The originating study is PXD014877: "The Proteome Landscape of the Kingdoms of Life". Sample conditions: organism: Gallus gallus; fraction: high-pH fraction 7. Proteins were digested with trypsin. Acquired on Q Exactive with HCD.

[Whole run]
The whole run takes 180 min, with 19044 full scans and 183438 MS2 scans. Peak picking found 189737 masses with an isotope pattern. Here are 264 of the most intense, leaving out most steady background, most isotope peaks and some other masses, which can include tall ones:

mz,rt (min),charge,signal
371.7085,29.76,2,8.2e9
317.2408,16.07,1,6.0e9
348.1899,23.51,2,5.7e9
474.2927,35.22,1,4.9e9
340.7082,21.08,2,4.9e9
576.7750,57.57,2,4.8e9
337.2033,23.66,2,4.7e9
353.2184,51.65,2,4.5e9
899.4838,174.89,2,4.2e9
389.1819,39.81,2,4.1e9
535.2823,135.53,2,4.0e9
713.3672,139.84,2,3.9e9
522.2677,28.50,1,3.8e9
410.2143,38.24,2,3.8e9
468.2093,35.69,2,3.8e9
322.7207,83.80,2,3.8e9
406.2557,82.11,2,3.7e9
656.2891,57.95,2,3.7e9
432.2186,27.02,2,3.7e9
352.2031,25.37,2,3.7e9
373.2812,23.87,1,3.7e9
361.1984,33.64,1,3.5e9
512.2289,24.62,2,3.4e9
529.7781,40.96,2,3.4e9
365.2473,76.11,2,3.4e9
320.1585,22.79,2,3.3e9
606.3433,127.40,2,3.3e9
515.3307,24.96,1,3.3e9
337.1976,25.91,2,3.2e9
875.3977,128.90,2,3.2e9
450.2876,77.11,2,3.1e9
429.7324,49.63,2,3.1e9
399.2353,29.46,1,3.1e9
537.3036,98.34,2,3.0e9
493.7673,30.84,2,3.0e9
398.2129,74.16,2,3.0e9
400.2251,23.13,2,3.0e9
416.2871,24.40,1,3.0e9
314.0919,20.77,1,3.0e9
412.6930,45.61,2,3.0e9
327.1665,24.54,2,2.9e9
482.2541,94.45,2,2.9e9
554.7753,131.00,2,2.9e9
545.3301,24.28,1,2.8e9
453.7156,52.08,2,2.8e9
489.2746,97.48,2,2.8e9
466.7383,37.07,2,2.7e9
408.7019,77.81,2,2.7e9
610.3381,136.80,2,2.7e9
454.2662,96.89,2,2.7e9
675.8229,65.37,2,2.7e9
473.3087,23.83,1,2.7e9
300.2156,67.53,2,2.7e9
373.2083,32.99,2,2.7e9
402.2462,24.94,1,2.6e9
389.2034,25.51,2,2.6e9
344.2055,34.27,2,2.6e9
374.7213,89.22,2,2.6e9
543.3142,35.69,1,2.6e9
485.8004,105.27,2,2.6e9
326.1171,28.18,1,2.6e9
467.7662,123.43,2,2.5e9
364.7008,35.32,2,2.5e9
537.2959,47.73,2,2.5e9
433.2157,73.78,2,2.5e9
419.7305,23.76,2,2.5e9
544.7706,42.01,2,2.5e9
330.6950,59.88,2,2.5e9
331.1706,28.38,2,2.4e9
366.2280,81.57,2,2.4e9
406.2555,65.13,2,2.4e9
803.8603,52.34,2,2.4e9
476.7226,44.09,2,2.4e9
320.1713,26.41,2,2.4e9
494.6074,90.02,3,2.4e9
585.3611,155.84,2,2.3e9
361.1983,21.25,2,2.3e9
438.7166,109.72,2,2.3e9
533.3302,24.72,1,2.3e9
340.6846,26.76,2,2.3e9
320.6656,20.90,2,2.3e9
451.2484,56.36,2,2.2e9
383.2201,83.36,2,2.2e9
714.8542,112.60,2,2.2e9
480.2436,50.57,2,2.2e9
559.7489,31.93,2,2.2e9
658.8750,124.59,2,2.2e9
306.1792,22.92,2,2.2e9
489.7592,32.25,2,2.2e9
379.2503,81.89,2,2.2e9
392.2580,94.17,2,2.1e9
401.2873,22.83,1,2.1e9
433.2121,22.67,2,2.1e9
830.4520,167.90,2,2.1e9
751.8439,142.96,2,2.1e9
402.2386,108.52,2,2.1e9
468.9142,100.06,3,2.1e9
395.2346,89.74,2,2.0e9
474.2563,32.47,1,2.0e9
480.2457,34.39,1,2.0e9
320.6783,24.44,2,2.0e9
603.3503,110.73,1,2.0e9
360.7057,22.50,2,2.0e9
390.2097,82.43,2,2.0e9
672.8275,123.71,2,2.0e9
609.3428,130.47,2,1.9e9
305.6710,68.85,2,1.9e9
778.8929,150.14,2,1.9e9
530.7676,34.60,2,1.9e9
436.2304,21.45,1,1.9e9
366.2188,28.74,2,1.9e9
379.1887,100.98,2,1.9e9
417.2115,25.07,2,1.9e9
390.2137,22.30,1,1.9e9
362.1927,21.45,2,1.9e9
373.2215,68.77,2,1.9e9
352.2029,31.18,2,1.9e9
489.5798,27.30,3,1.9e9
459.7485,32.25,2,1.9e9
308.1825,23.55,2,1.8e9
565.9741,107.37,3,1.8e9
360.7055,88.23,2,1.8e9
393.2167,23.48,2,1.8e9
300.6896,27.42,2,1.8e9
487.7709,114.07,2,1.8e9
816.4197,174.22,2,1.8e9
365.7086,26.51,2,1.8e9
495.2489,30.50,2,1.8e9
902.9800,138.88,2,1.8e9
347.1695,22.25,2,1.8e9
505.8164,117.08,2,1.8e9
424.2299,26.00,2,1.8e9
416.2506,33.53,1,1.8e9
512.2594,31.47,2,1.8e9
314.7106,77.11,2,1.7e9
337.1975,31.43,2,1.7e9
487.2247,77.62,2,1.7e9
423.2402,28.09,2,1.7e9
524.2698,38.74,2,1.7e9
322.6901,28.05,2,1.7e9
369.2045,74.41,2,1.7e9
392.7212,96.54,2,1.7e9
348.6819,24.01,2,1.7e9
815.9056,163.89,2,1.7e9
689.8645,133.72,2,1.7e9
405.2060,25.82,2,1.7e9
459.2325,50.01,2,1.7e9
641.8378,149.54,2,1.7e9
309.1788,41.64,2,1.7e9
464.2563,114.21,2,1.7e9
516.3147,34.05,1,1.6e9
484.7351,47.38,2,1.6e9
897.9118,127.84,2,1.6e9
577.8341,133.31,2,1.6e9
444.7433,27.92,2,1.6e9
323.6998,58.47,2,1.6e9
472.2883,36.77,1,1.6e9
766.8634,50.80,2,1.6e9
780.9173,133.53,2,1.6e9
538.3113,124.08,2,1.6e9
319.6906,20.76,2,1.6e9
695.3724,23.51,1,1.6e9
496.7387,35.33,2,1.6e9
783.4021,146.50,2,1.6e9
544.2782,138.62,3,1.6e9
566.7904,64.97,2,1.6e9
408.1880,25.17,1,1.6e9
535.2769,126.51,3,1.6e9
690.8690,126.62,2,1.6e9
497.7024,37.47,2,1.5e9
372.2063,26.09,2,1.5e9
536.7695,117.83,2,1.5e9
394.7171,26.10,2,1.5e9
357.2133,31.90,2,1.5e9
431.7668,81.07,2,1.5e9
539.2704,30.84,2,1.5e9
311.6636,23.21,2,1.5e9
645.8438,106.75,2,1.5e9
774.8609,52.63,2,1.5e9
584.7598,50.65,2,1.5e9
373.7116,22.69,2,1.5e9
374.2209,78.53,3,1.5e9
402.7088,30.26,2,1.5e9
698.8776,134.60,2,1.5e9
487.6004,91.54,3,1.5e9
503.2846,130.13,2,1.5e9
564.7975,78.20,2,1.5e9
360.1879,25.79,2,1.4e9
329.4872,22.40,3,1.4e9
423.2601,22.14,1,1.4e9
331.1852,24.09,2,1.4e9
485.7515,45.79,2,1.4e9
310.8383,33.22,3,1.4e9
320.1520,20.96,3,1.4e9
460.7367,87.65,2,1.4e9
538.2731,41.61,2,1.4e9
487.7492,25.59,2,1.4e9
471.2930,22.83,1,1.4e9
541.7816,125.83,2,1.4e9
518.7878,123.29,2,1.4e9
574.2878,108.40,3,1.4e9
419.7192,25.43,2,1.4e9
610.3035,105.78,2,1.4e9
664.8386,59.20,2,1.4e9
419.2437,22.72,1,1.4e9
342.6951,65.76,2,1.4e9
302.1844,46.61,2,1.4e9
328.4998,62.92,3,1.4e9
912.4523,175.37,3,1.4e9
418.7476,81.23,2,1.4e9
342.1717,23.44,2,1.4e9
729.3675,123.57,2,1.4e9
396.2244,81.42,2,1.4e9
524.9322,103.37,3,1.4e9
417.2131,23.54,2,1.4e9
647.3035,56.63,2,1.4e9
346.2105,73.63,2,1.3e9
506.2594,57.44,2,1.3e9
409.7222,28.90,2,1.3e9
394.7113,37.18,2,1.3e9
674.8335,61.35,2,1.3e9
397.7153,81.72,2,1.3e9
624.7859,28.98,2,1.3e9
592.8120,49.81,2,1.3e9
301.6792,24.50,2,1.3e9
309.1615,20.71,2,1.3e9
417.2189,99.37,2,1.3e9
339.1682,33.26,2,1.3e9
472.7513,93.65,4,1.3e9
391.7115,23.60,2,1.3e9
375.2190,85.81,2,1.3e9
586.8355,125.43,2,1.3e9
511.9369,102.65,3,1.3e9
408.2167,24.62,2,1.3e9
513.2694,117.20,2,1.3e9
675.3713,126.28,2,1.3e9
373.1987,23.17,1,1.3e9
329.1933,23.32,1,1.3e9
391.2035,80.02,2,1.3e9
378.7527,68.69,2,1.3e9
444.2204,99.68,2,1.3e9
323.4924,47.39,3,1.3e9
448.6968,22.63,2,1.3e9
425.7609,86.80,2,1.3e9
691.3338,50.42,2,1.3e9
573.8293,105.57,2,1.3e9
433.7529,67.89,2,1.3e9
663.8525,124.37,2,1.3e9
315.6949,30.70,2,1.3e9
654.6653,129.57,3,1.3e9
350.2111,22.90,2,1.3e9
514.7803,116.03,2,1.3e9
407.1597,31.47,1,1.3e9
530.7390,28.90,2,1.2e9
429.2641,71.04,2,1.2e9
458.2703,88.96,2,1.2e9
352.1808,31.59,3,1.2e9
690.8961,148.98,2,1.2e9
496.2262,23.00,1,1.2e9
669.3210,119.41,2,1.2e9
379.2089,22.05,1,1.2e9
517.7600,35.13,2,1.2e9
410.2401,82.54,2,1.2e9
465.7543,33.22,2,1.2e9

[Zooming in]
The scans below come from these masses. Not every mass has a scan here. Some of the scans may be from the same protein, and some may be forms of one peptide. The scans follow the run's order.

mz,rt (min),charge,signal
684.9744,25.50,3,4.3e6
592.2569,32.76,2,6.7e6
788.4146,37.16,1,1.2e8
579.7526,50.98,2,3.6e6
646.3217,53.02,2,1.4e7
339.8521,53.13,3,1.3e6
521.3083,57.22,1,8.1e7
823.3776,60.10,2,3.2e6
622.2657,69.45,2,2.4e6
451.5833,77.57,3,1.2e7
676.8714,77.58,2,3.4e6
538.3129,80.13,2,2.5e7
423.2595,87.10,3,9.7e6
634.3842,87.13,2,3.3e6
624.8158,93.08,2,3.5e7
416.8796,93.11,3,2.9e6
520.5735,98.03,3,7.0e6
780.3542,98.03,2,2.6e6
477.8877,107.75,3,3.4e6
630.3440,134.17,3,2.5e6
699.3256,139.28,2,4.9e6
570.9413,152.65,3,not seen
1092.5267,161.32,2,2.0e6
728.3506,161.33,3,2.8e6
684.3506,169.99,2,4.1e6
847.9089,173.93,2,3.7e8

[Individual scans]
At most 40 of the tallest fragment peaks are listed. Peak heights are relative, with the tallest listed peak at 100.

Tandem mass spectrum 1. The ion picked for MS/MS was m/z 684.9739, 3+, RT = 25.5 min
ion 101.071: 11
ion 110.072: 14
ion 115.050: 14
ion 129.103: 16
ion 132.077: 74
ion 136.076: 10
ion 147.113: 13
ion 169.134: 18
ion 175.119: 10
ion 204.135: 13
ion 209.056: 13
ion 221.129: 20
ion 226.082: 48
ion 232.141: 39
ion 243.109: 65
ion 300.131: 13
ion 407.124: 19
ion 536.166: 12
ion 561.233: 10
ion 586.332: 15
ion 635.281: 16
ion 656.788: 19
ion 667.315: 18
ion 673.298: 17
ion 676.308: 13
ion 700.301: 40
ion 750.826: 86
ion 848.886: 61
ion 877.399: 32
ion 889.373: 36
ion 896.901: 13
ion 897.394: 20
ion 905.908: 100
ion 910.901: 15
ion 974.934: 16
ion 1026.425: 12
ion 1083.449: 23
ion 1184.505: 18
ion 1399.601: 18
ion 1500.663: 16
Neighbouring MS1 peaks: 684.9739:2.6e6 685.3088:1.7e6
Annotated peaks:
- 175.119: y1
- 232.141: y2
- 889.373: y8
- 1083.449: y10
- 1184.505: y11
- 656.788: y13²⁺
- 1399.601: y14
- 700.301: y14²⁺
- 750.826: y15²⁺
- 848.886: y17²⁺
- 877.399: y18²⁺
- 905.908: y19²⁺
- 243.109: b2
- 300.131: b3
- 896.901: y19-H2O²⁺
- 897.394: y19-NH3²⁺
- 226.082: b2-NH3
- 115.050: int GG
- 101.071: immonium Q
- 110.072: immonium H
Matches: {"NQGGPVTSGATGHGNEQNDGR": "high"}
Protein: Zinc finger NFX1-type containing 1 (ZNFX1, A0A8V1A0C1)

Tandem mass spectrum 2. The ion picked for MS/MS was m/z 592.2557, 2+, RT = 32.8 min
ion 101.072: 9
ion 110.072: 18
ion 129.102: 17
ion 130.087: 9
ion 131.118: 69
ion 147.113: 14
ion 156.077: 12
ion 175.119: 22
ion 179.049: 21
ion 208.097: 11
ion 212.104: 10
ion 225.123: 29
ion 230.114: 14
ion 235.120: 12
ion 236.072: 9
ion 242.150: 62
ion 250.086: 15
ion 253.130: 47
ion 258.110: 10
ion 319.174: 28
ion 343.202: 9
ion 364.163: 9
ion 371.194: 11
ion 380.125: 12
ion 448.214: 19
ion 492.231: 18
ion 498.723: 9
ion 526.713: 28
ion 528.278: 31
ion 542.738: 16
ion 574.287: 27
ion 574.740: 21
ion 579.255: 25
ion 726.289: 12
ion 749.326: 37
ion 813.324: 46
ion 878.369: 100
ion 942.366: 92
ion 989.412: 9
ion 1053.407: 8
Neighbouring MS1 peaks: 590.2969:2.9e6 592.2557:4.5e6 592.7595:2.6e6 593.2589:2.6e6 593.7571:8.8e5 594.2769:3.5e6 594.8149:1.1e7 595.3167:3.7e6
Annotated peaks:
- 175.119: y1
- 319.174: y3
- 448.214: y4
- 579.255: y5
- 726.289: y6
- 813.324: y7
- 942.366: y8
- 242.150: b2
- 371.194: b3
- 749.326: y7-CH4SO
- 878.369: y8-CH4SO
- 1053.407: y9-NH3
- 526.713: y9-H2O²⁺
- 225.123: b2-NH3
- 343.202: a3
- 230.114: int QE-CO
- 258.110: int QE
- 101.072: immonium Q
Matches: {"LQESM(ox)MEGSR": "fairly high"}
Protein: RAD21 cohesin complex component (RAD21, A0A1D5PM87)

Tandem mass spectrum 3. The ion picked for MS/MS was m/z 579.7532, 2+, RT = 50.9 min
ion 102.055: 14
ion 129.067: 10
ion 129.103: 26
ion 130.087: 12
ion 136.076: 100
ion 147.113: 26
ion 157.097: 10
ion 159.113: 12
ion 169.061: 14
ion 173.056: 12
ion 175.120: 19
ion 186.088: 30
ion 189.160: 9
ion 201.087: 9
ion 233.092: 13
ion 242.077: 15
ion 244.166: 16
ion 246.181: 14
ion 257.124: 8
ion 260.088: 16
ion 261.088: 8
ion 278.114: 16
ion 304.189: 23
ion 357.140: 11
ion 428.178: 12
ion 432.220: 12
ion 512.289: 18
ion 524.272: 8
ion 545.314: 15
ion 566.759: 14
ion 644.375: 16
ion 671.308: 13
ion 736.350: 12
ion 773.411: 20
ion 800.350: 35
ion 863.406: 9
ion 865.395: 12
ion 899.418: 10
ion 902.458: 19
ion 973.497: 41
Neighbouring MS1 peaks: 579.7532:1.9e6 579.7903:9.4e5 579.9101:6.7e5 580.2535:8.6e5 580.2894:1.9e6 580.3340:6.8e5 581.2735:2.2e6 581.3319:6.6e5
Annotated peaks:
- 147.113: y1
- 246.181: y2
- 524.272: y4
- 671.308: y5
- 800.350: y6
- 899.418: y7
- 173.056: b2
- 260.088: b3
- 129.103: y1-H2O
- 130.087: y1-NH3
- 736.350: y6-CH4SO
- 242.077: b3-H2O
- 102.055: immonium E
- 136.076: immonium Y
Matches: {"DGSVEM(ox)YDVK": "high"}
Protein: Nucleoside diphosphate kinase homolog 7 (NME7, A0A8V0XQQ9)

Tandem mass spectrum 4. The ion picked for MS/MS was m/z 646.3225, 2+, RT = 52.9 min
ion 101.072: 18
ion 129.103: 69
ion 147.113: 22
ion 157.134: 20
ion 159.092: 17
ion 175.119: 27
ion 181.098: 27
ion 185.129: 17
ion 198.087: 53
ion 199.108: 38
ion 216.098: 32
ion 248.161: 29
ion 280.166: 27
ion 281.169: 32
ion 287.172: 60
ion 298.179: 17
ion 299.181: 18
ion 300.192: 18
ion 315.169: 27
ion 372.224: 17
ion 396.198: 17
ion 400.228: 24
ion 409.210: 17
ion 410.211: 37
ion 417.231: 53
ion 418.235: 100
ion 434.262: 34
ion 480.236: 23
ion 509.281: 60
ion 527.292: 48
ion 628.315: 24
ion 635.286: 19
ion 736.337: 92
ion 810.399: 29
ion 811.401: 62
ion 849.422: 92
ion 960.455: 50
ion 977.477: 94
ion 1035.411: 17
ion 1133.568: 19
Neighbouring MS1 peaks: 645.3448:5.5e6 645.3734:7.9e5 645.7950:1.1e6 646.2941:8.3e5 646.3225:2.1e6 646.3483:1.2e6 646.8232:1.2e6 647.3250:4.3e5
Annotated peaks:
- 147.113: y1
- 635.286: y5
- 736.337: y6
- 849.422: y7
- 977.477: y8
- 1133.568: y10
- 216.098: b3
- 315.169: b4
- 129.103: y1-H2O
- 960.455: y8-NH3
- 480.236: y8-H2O²⁺
- 198.087: b3-H2O
- 287.172: a4
- 101.072: immonium Q
Matches: {"ASGVQITEETEK": "high"}
Protein: Zinc finger NFX1-type containing 1 (ZNFX1, A0A8V1A0C1)

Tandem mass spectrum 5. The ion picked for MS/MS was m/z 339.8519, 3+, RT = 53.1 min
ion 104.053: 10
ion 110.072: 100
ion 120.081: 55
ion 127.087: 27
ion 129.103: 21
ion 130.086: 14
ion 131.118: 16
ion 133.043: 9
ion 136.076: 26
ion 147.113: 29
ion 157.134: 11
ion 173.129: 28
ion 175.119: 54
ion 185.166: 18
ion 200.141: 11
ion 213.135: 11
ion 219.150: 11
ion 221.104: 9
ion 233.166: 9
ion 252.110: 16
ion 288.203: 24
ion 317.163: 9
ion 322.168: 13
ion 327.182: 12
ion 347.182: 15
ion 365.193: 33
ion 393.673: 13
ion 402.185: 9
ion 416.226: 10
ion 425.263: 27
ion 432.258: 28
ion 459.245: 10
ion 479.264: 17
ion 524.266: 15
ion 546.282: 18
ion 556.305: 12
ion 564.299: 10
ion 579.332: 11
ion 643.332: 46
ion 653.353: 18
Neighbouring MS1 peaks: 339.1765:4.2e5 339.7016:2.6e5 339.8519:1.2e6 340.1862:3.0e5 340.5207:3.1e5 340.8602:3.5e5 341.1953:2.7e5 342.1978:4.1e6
Annotated peaks:
- 175.119: y1
- 288.203: y2
- 425.263: y3
- 213.135: y3²⁺
- 556.305: y4
- 653.353: y5
- 327.182: y5²⁺
- 252.110: b2
- 365.193: b3
- 347.182: b3-H2O
- 104.053: immonium M
- 110.072: immonium H
Matches: {"HNLPMHLR": "high"}
Protein: Zinc finger NFX1-type containing 1 (ZNFX1, A0A8V1A0C1)

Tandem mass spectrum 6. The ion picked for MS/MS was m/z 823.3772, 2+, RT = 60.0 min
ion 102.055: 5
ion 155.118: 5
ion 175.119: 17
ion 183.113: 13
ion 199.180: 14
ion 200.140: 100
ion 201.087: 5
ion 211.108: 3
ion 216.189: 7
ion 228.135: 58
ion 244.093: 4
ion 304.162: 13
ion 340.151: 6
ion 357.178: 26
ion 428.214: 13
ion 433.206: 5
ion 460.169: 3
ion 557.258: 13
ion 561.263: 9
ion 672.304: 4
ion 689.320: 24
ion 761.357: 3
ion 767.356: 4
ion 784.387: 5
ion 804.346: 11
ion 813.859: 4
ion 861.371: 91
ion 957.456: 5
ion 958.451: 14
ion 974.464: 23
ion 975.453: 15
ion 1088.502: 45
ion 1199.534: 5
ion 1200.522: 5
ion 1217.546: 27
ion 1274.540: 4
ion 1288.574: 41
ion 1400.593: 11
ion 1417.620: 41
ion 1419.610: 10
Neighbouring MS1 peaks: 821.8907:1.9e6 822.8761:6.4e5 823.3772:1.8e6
Annotated peaks:
- 175.119: y1
- 304.162: y2
- 433.206: y3
- 561.263: y4
- 689.320: y5
- 804.346: y6
- 861.371: y7
- 974.464: y8
- 1088.502: y9
- 1217.546: y10
- 1288.574: y11
- 1417.620: y12
- 228.135: b2
- 357.178: b3
- 428.214: b4
- 557.258: b5
- 784.387: b7
- 672.304: y5-NH3
- 1199.534: y10-H2O
- 1200.522: y10-NH3
- 1400.593: y12-NH3
- 211.108: b2-NH3
- 340.151: b3-NH3
- 767.356: b7-NH3
- 200.140: a2
- 813.859: prec-H2O²⁺
- 201.087: int EA
- 244.093: int EN
- 102.055: immonium E
Matches: {"NIEAENLGDQQEER via the M+1 peak": "high"}
Protein: Zinc finger NFX1-type containing 1 (ZNFX1, A0A8V1A0C1)

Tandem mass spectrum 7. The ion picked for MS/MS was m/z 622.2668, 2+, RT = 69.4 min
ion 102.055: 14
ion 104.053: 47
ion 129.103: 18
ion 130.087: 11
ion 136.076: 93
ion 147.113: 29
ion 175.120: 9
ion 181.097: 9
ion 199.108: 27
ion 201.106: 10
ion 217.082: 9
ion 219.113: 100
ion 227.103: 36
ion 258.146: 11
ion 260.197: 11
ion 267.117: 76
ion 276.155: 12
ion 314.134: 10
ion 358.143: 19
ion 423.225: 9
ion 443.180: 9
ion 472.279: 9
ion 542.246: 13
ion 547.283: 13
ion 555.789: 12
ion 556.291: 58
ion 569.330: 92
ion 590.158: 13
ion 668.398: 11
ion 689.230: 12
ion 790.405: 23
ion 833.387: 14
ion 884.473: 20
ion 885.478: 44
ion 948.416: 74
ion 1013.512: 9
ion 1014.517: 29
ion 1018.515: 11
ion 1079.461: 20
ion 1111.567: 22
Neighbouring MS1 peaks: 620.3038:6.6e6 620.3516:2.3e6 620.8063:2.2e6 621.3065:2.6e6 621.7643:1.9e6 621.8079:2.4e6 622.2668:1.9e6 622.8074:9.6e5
Annotated peaks:
- 147.113: y1
- 260.197: y2
- 833.387: y7
- 948.416: y8
- 1079.461: y9
- 129.103: y1-H2O
- 130.087: y1-NH3
- 267.117: a2
- 102.055: immonium E
- 104.053: immonium M
- 136.076: immonium Y
Matches: {"YMDEDDDVIK via the M+1 peak": "high"}
Protein: Zinc finger NFX1-type containing 1 (ZNFX1, A0A8V1A0C1)

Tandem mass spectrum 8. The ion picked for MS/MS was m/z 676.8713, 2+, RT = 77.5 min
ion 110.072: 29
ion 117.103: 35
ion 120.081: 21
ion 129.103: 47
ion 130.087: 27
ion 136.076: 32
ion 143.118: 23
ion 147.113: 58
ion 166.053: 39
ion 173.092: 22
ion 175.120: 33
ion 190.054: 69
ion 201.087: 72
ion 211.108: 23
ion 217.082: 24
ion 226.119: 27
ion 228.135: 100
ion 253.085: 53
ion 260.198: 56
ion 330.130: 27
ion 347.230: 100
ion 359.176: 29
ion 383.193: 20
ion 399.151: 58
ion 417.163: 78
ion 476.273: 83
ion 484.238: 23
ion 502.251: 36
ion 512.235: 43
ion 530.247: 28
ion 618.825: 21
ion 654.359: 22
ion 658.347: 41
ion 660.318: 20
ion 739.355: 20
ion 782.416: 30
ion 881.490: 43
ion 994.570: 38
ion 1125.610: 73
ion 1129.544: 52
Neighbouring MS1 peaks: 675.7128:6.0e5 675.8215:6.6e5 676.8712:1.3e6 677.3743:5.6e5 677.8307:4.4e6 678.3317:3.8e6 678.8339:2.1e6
Annotated peaks:
- 147.113: y1
- 654.359: y5
- 782.416: y6
- 881.490: y7
- 994.570: y8
- 1125.610: y9
- 228.135: b2
- 359.176: b3
- 129.103: y1-H2O
- 130.087: y1-NH3
- 618.825: y10-NH3²⁺
- 211.108: b2-NH3
- 110.072: immonium H
Matches: {"VQMLVQHLQEK": "high"}
Protein: Zinc finger NFX1-type containing 1 (ZNFX1, A0A8V1A0C1)

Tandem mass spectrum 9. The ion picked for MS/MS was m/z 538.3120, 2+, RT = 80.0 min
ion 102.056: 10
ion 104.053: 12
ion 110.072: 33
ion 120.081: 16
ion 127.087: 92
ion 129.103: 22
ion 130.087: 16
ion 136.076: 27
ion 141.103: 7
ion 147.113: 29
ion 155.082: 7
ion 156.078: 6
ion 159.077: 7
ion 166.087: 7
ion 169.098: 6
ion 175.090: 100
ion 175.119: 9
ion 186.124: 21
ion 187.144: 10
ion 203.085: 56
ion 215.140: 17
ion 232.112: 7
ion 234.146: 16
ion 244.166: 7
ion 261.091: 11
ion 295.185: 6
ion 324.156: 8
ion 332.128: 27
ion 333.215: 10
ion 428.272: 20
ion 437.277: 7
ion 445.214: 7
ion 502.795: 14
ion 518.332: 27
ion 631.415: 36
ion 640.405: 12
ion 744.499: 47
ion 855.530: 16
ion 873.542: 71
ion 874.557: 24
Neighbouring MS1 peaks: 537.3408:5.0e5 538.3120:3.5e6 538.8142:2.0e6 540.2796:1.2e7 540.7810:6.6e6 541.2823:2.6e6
Annotated peaks:
- 147.113: y1
- 234.146: y2
- 333.215: y3
- 518.332: y4
- 631.415: y5
- 744.499: y6
- 873.542: y7
- 437.277: y7²⁺
- 502.795: y8²⁺
- 203.085: b2
- 332.128: b3
- 445.214: b4
- 129.103: y1-H2O
- 130.087: y1-NH3
- 855.530: y7-H2O
- 428.272: y7-H2O²⁺
- 175.090: a2
- 261.091: int ME
- 102.056: immonium E
- 104.053: immonium M
Matches: {"AMELLK(cam)VSK": "fairly high"}
Protein: Large ribosomal subunit protein eL36 (RPL36, Q98TF6)

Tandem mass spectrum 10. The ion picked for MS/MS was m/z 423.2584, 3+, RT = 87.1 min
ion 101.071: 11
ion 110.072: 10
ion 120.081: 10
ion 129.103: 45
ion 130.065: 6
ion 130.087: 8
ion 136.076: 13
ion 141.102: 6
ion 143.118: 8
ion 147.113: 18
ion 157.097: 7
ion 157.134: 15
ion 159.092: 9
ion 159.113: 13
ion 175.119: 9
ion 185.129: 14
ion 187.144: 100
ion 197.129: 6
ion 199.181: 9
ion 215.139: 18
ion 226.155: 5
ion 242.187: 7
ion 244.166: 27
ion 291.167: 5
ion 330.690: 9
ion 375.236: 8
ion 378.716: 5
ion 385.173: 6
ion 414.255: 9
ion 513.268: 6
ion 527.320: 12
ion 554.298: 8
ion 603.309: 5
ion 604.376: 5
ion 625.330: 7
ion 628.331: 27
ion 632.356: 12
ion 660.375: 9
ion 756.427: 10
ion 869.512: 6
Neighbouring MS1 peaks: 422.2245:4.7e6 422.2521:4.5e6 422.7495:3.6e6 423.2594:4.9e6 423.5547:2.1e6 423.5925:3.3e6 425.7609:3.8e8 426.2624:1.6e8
Annotated peaks:
- 147.113: y1
- 244.166: y2
- 628.331: y6
- 756.427: y7
- 378.716: y7²⁺
- 869.512: y8
- 527.320: y10²⁺
- 215.139: b2
- 129.103: y1-H2O
- 130.087: y1-NH3
- 226.155: y2-H2O
- 513.268: y5-H2O
- 197.129: b2-H2O
- 187.144: a2
- 157.134: int LA-CO
- 185.129: int LA
- 242.187: int IK
- 385.173: int PDAT
Matches: {"TLALIKPDATPK": "high"}
Protein: Nucleoside diphosphate kinase homolog 7 (NME7, A0A8V0XQQ9)

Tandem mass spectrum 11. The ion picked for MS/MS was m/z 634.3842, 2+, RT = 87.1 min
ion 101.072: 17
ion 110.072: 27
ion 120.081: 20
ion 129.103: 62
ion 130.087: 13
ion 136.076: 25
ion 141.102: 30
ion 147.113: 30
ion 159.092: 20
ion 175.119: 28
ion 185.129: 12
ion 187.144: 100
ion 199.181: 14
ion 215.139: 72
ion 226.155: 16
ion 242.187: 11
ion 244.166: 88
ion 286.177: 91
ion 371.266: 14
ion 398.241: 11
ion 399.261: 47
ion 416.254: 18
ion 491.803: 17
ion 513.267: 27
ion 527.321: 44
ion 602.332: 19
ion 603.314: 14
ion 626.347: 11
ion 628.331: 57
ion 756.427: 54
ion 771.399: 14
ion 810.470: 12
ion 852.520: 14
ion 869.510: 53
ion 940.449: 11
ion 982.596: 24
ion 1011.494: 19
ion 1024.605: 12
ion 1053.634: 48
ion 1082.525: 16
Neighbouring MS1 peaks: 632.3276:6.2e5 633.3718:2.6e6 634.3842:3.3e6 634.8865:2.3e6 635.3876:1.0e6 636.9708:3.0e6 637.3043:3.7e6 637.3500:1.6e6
The same neutral mass as scan 10, in a different charge state and at about the same time. Recurring here: that scan's b2, y1, y2, y6, y7, y8 and y10²⁺.
Annotated peaks:
- 147.113: y1
- 244.166: y2
- 416.254: y4
- 628.331: y6
- 756.427: y7
- 869.510: y8
- 982.596: y9
- 491.803: y9²⁺
- 1053.634: y10
- 527.321: y10²⁺
- 215.139: b2
- 286.177: b3
- 399.261: b4
- 852.520: b8
- 1024.605: b10
- 129.103: y1-H2O
- 130.087: y1-NH3
- 226.155: y2-H2O
- 398.241: y4-H2O
- 513.267: y5-H2O
- 187.144: a2
- 371.266: a4
- 185.129: int LA
- 242.187: int IK
Matches: {"TLALIKPDATPK": "high"}
Protein: Nucleoside diphosphate kinase homolog 7 (NME7, A0A8V0XQQ9)

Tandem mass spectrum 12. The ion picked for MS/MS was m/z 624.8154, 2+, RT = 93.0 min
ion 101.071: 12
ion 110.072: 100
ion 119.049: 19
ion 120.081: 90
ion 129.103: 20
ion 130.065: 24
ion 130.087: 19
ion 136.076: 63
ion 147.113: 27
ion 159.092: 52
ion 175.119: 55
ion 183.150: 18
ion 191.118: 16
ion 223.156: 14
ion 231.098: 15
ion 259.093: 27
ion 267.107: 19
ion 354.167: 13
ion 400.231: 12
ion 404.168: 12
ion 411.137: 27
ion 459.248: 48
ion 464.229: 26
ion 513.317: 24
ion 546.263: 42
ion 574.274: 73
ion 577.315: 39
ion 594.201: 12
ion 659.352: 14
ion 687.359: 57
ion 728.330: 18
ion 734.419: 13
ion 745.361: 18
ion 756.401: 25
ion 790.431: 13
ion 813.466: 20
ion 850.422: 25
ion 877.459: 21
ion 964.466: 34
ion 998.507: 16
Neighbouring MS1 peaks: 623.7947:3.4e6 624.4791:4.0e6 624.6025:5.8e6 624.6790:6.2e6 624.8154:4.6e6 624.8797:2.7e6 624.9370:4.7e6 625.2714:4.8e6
Annotated peaks:
- 175.119: y1
- 464.229: y4
- 577.315: y5
- 790.431: y7
- 877.459: y8
- 259.093: b2
- 400.231: y4-CH4SO
- 513.317: y5-CH4SO
- 659.352: y6-NH3
- 354.167: b3-H2O
- 231.098: a2
Matches: {"EELSNVLAAM(ox)R": "high"}
Protein: Large ribosomal subunit protein eL36 (RPL36, Q98TF6)

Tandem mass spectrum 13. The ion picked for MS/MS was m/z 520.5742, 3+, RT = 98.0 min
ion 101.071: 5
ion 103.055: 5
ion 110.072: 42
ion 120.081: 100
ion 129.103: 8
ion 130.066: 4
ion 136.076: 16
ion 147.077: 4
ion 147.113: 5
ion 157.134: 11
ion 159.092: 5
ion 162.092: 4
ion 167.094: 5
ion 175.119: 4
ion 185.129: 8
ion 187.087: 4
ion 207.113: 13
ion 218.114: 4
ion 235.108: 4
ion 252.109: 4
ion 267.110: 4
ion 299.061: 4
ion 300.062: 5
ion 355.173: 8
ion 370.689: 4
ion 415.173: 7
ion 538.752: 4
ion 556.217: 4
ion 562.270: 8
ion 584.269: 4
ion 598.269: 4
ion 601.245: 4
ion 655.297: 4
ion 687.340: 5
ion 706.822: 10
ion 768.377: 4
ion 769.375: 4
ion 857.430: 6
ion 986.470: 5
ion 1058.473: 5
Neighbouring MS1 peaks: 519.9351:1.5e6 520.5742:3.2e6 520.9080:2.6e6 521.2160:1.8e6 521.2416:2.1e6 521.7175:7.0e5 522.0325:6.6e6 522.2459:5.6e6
Annotated peaks:
- 147.077: y1
- 218.114: y2
- 355.173: y3
- 857.430: y7
- 986.470: y8
- 562.270: y9²⁺
- 706.822: y12²⁺
- 235.108: b2
- 207.113: a2
- 267.110: int HE
- 101.071: immonium Q
- 110.072: immonium H
- 120.081: immonium F
Matches: {"FSAMHEFQNLHAQ": "high"}
Protein: Glycogen [starch] synthase (A0A8D0UKD8, Sus scrofa)

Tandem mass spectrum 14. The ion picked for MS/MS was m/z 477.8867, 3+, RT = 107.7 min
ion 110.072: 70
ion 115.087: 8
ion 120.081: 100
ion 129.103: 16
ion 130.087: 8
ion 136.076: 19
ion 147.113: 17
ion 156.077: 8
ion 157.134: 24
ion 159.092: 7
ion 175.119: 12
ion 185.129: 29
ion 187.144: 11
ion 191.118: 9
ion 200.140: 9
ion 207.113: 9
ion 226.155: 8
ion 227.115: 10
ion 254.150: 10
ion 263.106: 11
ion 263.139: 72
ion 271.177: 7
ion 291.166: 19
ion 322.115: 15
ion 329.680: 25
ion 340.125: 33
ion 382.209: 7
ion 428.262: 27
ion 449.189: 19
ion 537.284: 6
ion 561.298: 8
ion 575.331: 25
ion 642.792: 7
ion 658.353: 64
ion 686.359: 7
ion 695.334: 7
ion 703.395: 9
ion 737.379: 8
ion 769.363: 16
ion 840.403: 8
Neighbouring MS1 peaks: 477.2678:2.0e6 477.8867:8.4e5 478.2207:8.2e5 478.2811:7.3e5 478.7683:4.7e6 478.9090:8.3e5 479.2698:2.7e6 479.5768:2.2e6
Annotated peaks:
- 227.115: y2
- 642.792: y11²⁺
- 840.403: y7-H2O
- 207.113: a2
- 110.072: immonium H
- 120.081: immonium F
Matches: {"FSAMHEFQNLHA": "low"}
Protein: Glycogen [starch] synthase (A0A8D0UKD8, Sus scrofa), if the peptide is right

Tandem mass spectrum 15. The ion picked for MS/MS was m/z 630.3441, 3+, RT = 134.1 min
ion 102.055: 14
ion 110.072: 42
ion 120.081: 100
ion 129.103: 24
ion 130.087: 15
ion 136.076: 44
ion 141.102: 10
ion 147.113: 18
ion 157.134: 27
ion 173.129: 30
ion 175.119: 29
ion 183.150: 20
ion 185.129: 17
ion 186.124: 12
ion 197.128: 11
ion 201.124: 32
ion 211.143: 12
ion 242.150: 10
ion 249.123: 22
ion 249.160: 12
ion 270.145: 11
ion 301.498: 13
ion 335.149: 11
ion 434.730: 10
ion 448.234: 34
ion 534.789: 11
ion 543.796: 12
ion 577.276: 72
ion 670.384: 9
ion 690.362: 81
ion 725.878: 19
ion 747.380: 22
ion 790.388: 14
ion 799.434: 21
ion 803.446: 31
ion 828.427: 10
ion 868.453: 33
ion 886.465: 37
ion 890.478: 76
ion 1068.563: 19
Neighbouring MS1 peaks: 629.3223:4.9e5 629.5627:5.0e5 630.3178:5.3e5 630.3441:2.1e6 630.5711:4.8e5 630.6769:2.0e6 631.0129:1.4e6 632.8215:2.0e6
Annotated peaks:
- 175.119: y1
- 335.149: y2
- 448.234: y3
- 577.276: y4
- 690.362: y5
- 803.446: y6
- 890.478: y7
- 185.129: b2
- 670.384: b7
- 799.434: b8
- 886.465: b9
- 543.796: b11²⁺
- 868.453: b9-H2O
- 434.730: b9-H2O²⁺
- 1068.563: b11-H2O
- 534.789: b11-H2O²⁺
- 157.134: a2
- 173.129: int SI-CO
- 201.124: int SI
- 102.055: immonium E
Matches: {"ALAK(cam)TGAESISLLELC(cam)R": "medium"}
Protein: RAD21 cohesin complex component (RAD21, A0A1D5PM87), if the peptide is right

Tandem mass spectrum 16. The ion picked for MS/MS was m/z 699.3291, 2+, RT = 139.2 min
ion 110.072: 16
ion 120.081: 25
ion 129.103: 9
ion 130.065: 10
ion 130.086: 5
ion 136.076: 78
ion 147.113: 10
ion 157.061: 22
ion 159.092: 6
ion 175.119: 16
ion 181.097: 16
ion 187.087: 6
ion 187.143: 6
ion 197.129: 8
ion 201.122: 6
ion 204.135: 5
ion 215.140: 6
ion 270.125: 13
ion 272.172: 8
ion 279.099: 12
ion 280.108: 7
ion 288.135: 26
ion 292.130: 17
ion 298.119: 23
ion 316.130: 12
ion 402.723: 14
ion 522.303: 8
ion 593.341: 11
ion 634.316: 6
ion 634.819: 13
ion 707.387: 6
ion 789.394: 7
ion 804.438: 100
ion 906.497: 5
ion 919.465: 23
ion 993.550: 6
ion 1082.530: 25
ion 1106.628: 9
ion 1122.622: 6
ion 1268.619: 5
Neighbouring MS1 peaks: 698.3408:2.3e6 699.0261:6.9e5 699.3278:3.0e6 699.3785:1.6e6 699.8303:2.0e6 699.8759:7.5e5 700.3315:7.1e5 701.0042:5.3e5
Annotated peaks:
- 175.119: y1
- 522.303: y4
- 593.341: y5
- 707.387: y6
- 804.438: y7
- 402.723: y7²⁺
- 919.465: y8
- 1082.530: y9
- 1268.619: y10
- 316.130: b2
- 298.119: b2-H2O
- 288.135: a2
- 201.122: int SL
- 279.099: int YD
- 120.081: immonium F
- 136.076: immonium Y
- 159.092: immonium W
Matches: {"EWYDPNASLFR": "high"}
Protein: Nucleoside diphosphate kinase homolog 7 (NME7, A0A8V0XQQ9)

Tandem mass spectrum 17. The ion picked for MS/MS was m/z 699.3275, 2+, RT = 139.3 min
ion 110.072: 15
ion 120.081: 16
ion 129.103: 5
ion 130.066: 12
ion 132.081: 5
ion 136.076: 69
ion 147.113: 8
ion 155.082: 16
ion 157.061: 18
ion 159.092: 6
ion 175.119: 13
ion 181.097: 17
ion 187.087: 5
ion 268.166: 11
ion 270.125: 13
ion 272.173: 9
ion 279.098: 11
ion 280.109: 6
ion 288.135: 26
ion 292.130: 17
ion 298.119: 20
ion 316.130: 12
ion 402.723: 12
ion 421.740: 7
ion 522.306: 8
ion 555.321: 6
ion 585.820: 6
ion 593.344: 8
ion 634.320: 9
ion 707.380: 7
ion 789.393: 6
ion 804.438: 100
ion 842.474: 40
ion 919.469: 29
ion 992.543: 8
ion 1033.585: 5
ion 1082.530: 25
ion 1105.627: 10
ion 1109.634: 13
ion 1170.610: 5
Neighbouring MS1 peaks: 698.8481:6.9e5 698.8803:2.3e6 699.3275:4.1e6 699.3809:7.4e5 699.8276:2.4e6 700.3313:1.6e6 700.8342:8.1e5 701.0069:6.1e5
The same precursor as scan 16 and at about the same time. Recurring here: that scan's y1, y4, y5, y6, y7, y7²⁺, y8 and y9.
Annotated peaks:
- 175.119: y1
- 522.306: y4
- 593.344: y5
- 707.380: y6
- 804.438: y7
- 402.723: y7²⁺
- 919.469: y8
- 1082.530: y9
- 316.130: b2
- 298.119: b2-H2O
- 288.135: a2
- 279.098: int YD
- 120.081: immonium F
- 136.076: immonium Y
- 159.092: immonium W
Matches: {"EWYDPNASLFR": "high"}
Protein: Nucleoside diphosphate kinase homolog 7 (NME7, A0A8V0XQQ9)

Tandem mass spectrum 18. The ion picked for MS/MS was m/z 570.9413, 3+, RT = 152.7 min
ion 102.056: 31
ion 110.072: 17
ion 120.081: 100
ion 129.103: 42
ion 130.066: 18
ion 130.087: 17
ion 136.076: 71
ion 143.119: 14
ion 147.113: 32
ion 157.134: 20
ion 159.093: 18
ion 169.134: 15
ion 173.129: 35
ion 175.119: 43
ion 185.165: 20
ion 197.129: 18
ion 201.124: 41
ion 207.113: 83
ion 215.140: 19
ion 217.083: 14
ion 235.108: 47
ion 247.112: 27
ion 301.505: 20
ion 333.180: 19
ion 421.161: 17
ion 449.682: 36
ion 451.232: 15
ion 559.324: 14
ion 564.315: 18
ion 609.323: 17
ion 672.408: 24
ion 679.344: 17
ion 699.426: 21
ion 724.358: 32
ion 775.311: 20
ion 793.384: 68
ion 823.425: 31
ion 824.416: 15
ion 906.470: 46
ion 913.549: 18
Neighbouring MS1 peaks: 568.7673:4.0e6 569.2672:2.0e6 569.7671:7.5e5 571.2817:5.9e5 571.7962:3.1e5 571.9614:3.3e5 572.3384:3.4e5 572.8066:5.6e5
Annotated peaks:
- 147.113: y1
- 333.180: y3
- 609.323: y5
- 724.358: y6
- 823.425: y7
- 421.161: b3
- 775.311: b6
- 129.103: y1-H2O
- 130.087: y1-NH3
- 197.129: b2-CH4SO
- 102.056: immonium E
- 136.076: immonium Y
Matches: {"LM(ox)C(cam)PQEIVDYIADK": "high"}
Protein: Acyl carrier protein, mitochondrial (NDUFAB1, O14561, Homo sapiens)

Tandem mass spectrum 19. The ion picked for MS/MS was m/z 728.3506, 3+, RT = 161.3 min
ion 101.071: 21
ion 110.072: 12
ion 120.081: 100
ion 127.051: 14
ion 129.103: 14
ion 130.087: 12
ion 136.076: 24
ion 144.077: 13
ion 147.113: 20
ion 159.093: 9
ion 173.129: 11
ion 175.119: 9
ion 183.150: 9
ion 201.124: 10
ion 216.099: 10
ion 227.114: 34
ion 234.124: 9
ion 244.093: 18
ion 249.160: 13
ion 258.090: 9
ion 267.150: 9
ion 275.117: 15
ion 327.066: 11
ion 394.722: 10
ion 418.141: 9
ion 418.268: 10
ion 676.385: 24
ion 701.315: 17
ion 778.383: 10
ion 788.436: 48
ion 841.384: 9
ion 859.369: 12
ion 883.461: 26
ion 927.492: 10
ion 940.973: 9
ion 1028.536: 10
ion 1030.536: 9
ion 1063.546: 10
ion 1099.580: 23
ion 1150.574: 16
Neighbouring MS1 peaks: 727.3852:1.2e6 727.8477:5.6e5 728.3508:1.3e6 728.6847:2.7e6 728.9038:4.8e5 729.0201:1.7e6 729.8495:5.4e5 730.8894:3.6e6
Annotated peaks:
- 147.113: y1
- 418.268: y4
- 788.436: y7
- 394.722: y7²⁺
- 1030.536: y9
- 940.973: y16²⁺
- 216.099: b2
- 129.103: y1-H2O
- 130.087: y1-NH3
- 201.124: y2-NH3
- 101.071: a1
- 258.090: int PC(cam)
- 120.081: immonium F
Matches: {"QSSQLEADFFNQPC(cam)ISLAK": "fairly high"}
Protein: DNA-3-methyladenine glycosylase (MPG, A0A8V0ZAK6)

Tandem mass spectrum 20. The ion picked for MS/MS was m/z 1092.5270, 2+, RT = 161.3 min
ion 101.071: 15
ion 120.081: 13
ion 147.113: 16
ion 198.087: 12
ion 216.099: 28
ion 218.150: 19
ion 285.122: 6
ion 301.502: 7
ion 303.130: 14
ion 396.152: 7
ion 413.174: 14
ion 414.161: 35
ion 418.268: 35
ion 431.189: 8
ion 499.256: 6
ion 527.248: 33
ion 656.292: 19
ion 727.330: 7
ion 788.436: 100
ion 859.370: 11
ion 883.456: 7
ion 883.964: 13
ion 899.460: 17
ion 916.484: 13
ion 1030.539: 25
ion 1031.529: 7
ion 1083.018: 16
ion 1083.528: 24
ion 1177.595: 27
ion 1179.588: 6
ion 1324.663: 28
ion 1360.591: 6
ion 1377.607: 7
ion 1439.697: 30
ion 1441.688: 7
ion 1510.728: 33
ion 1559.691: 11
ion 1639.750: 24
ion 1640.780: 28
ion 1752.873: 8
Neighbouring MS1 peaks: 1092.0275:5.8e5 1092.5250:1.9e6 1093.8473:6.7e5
Annotated peaks:
- 147.113: y1
- 218.150: y2
- 418.268: y4
- 788.436: y7
- 916.484: y8
- 1030.539: y9
- 1177.595: y10
- 1324.663: y11
- 1439.697: y12
- 1510.728: y13
- 1639.750: y14
- 1752.873: y15
- 216.099: b2
- 303.130: b3
- 431.189: b4
- 859.370: b8
- 899.460: y8-NH3
- 198.087: b2-H2O
- 285.122: b3-H2O
- 413.174: b4-H2O
- 414.161: b4-NH3
- 527.248: b5-NH3
- 656.292: b6-NH3
- 727.330: b7-NH3
- 1377.607: b12-H2O
- 101.071: a1
- 1083.018: prec-H2O²⁺
- 1083.528: prec-NH3²⁺
- 120.081: immonium F
Matches: {"QSSQLEADFFNQPC(cam)ISLAK via the M+1 peak": "high"}
Protein: DNA-3-methyladenine glycosylase (MPG, A0A8V0ZAK6)

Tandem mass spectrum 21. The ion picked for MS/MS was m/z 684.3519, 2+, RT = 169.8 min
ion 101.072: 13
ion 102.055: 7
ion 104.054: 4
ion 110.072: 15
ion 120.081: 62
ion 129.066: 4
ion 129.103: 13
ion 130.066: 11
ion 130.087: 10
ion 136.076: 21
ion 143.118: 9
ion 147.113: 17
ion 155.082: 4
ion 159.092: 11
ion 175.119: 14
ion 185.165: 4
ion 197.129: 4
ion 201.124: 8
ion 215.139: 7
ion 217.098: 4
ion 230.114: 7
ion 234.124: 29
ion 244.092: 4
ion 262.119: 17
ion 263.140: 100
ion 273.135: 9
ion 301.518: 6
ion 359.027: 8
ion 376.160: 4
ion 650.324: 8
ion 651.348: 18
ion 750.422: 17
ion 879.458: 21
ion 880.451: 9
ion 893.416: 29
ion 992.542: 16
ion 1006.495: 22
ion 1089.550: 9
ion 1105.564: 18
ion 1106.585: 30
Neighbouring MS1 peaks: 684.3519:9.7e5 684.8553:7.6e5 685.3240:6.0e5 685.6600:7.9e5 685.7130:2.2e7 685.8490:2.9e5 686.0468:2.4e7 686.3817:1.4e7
Annotated peaks:
- 175.119: y1
- 651.348: y5
- 750.422: y6
- 879.458: y7
- 992.542: y8
- 1106.585: y9
- 262.119: b2
- 376.160: b3
- 1089.550: y9-NH3
- 234.124: a2
- 102.055: immonium E
- 120.081: immonium F
Matches: {"NFNLEVSLFER": "high"}
Protein: Zinc finger NFX1-type containing 1 (ZNFX1, A0A8V1A0C1)

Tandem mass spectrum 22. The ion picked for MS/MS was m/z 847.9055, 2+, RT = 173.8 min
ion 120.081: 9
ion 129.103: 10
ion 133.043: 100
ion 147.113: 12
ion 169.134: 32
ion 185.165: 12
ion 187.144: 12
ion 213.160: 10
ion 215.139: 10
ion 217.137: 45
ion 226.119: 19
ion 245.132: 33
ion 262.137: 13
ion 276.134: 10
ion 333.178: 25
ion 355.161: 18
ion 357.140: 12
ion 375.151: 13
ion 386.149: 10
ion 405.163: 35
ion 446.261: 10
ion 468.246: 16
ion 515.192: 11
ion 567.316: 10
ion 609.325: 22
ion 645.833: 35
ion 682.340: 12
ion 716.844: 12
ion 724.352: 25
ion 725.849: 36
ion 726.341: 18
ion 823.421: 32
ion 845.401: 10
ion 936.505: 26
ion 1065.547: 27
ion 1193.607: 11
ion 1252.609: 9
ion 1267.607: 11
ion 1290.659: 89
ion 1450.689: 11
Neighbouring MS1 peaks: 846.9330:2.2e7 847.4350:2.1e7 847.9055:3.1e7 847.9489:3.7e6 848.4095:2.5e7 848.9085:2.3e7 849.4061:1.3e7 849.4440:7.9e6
Compared with scan 18, this peptide measures about 16.01 Da lighter. Recurring here: scan 18's y1, y3, y5, y6 and y7. Moved by the same mass: scan 18's b3 to 405.163.
Annotated peaks:
- 147.113: y1
- 262.137: y2
- 333.178: y3
- 446.261: y4
- 609.325: y5
- 724.352: y6
- 823.421: y7
- 936.505: y8
- 1065.547: y9
- 1193.607: y10
- 1290.659: y11
- 645.833: y11²⁺
- 1450.689: y12
- 725.849: y12²⁺
- 245.132: b2
- 405.163: b3
- 129.103: y1-H2O
- 716.844: y12-H2O²⁺
- 217.137: a2
- 185.165: int IV-CO
- 213.160: int IV
- 226.119: int PQ
- 355.161: int PQE
- 386.149: int C(cam)PQ
- 468.246: int PQEI
- 515.192: int C(cam)PQE
- 567.316: int PQEIV
- 682.340: int PQEIVD
- 133.043: immonium C(cam)
Matches: {"LMC(cam)PQEIVDYIADK": "fairly high"}
Protein: Acyl carrier protein, mitochondrial (NDUFAB1, O14561, Homo sapiens)

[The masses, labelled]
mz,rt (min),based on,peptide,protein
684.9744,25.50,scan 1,NQGGPVTSGATGHGNEQNDGR,ZNFX1
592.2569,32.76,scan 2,LQESM(ox)MEGSR,RAD21
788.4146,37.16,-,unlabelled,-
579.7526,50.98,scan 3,DGSVEM(ox)YDVK,NME7
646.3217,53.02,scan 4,ASGVQITEETEK,ZNFX1
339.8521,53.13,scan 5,HNLPMHLR,ZNFX1
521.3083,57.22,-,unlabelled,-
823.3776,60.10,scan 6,NIEAENLGDQQEER via the M+1 peak,ZNFX1
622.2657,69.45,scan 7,YMDEDDDVIK via the M+1 peak,ZNFX1
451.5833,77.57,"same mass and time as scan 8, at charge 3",VQMLVQHLQEK,ZNFX1
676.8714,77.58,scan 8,VQMLVQHLQEK,ZNFX1
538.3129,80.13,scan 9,AMELLK(cam)VSK,RPL36
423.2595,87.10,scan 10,TLALIKPDATPK,NME7
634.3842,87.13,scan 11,TLALIKPDATPK,NME7
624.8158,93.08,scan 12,EELSNVLAAM(ox)R,RPL36
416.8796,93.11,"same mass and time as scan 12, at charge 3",EELSNVLAAM(ox)R,RPL36
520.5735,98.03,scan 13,FSAMHEFQNLHAQ,Glycogen [starch] synthase (A0A8D0UKD8)
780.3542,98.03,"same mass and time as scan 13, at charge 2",FSAMHEFQNLHAQ,Glycogen [starch] synthase (A0A8D0UKD8)
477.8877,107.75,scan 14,FSAMHEFQNLHA (only a guess),"Glycogen [starch] synthase (A0A8D0UKD8), if the peptide is right"
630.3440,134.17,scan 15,ALAK(cam)TGAESISLLELC(cam)R (uncertain),"RAD21, if the peptide is right"
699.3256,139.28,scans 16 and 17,EWYDPNASLFR,NME7
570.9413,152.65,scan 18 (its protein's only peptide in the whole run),LM(ox)C(cam)PQEIVDYIADK,NDUFAB1 (rests on one peptide)
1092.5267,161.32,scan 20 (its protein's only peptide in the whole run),QSSQLEADFFNQPC(cam)ISLAK via the M+1 peak,MPG (rests on one peptide)
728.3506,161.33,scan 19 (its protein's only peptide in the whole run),QSSQLEADFFNQPC(cam)ISLAK,MPG (rests on one peptide)
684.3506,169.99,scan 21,NFNLEVSLFER,ZNFX1
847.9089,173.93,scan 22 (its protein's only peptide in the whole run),LMC(cam)PQEIVDYIADK,NDUFAB1 (rests on one peptide)

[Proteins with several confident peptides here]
- Scans 1, 4, 5, 6, 7, 8 and 21: 7 peptides of Zinc finger NFX1-type containing 1 (ZNFX1, A0A8V1A0C1). These scans cover residues 80-100, 397-408, 413-423, 818-825, 911-924, 1161-1171 and 1715-1724 of its 1844 residues.
- Scans 3, 10, 11, 16 and 17: 3 peptides of Nucleoside diphosphate kinase homolog 7 (NME7, A0A8V0XQQ9). These scans cover residues 53-63, 73-82 and 135-146 of its 417 residues.
- Scans 9 and 12: 2 peptides of Large ribosomal subunit protein eL36 (RPL36, Q98TF6). These scans cover residues 57-65 and 88-98 of its 105 residues.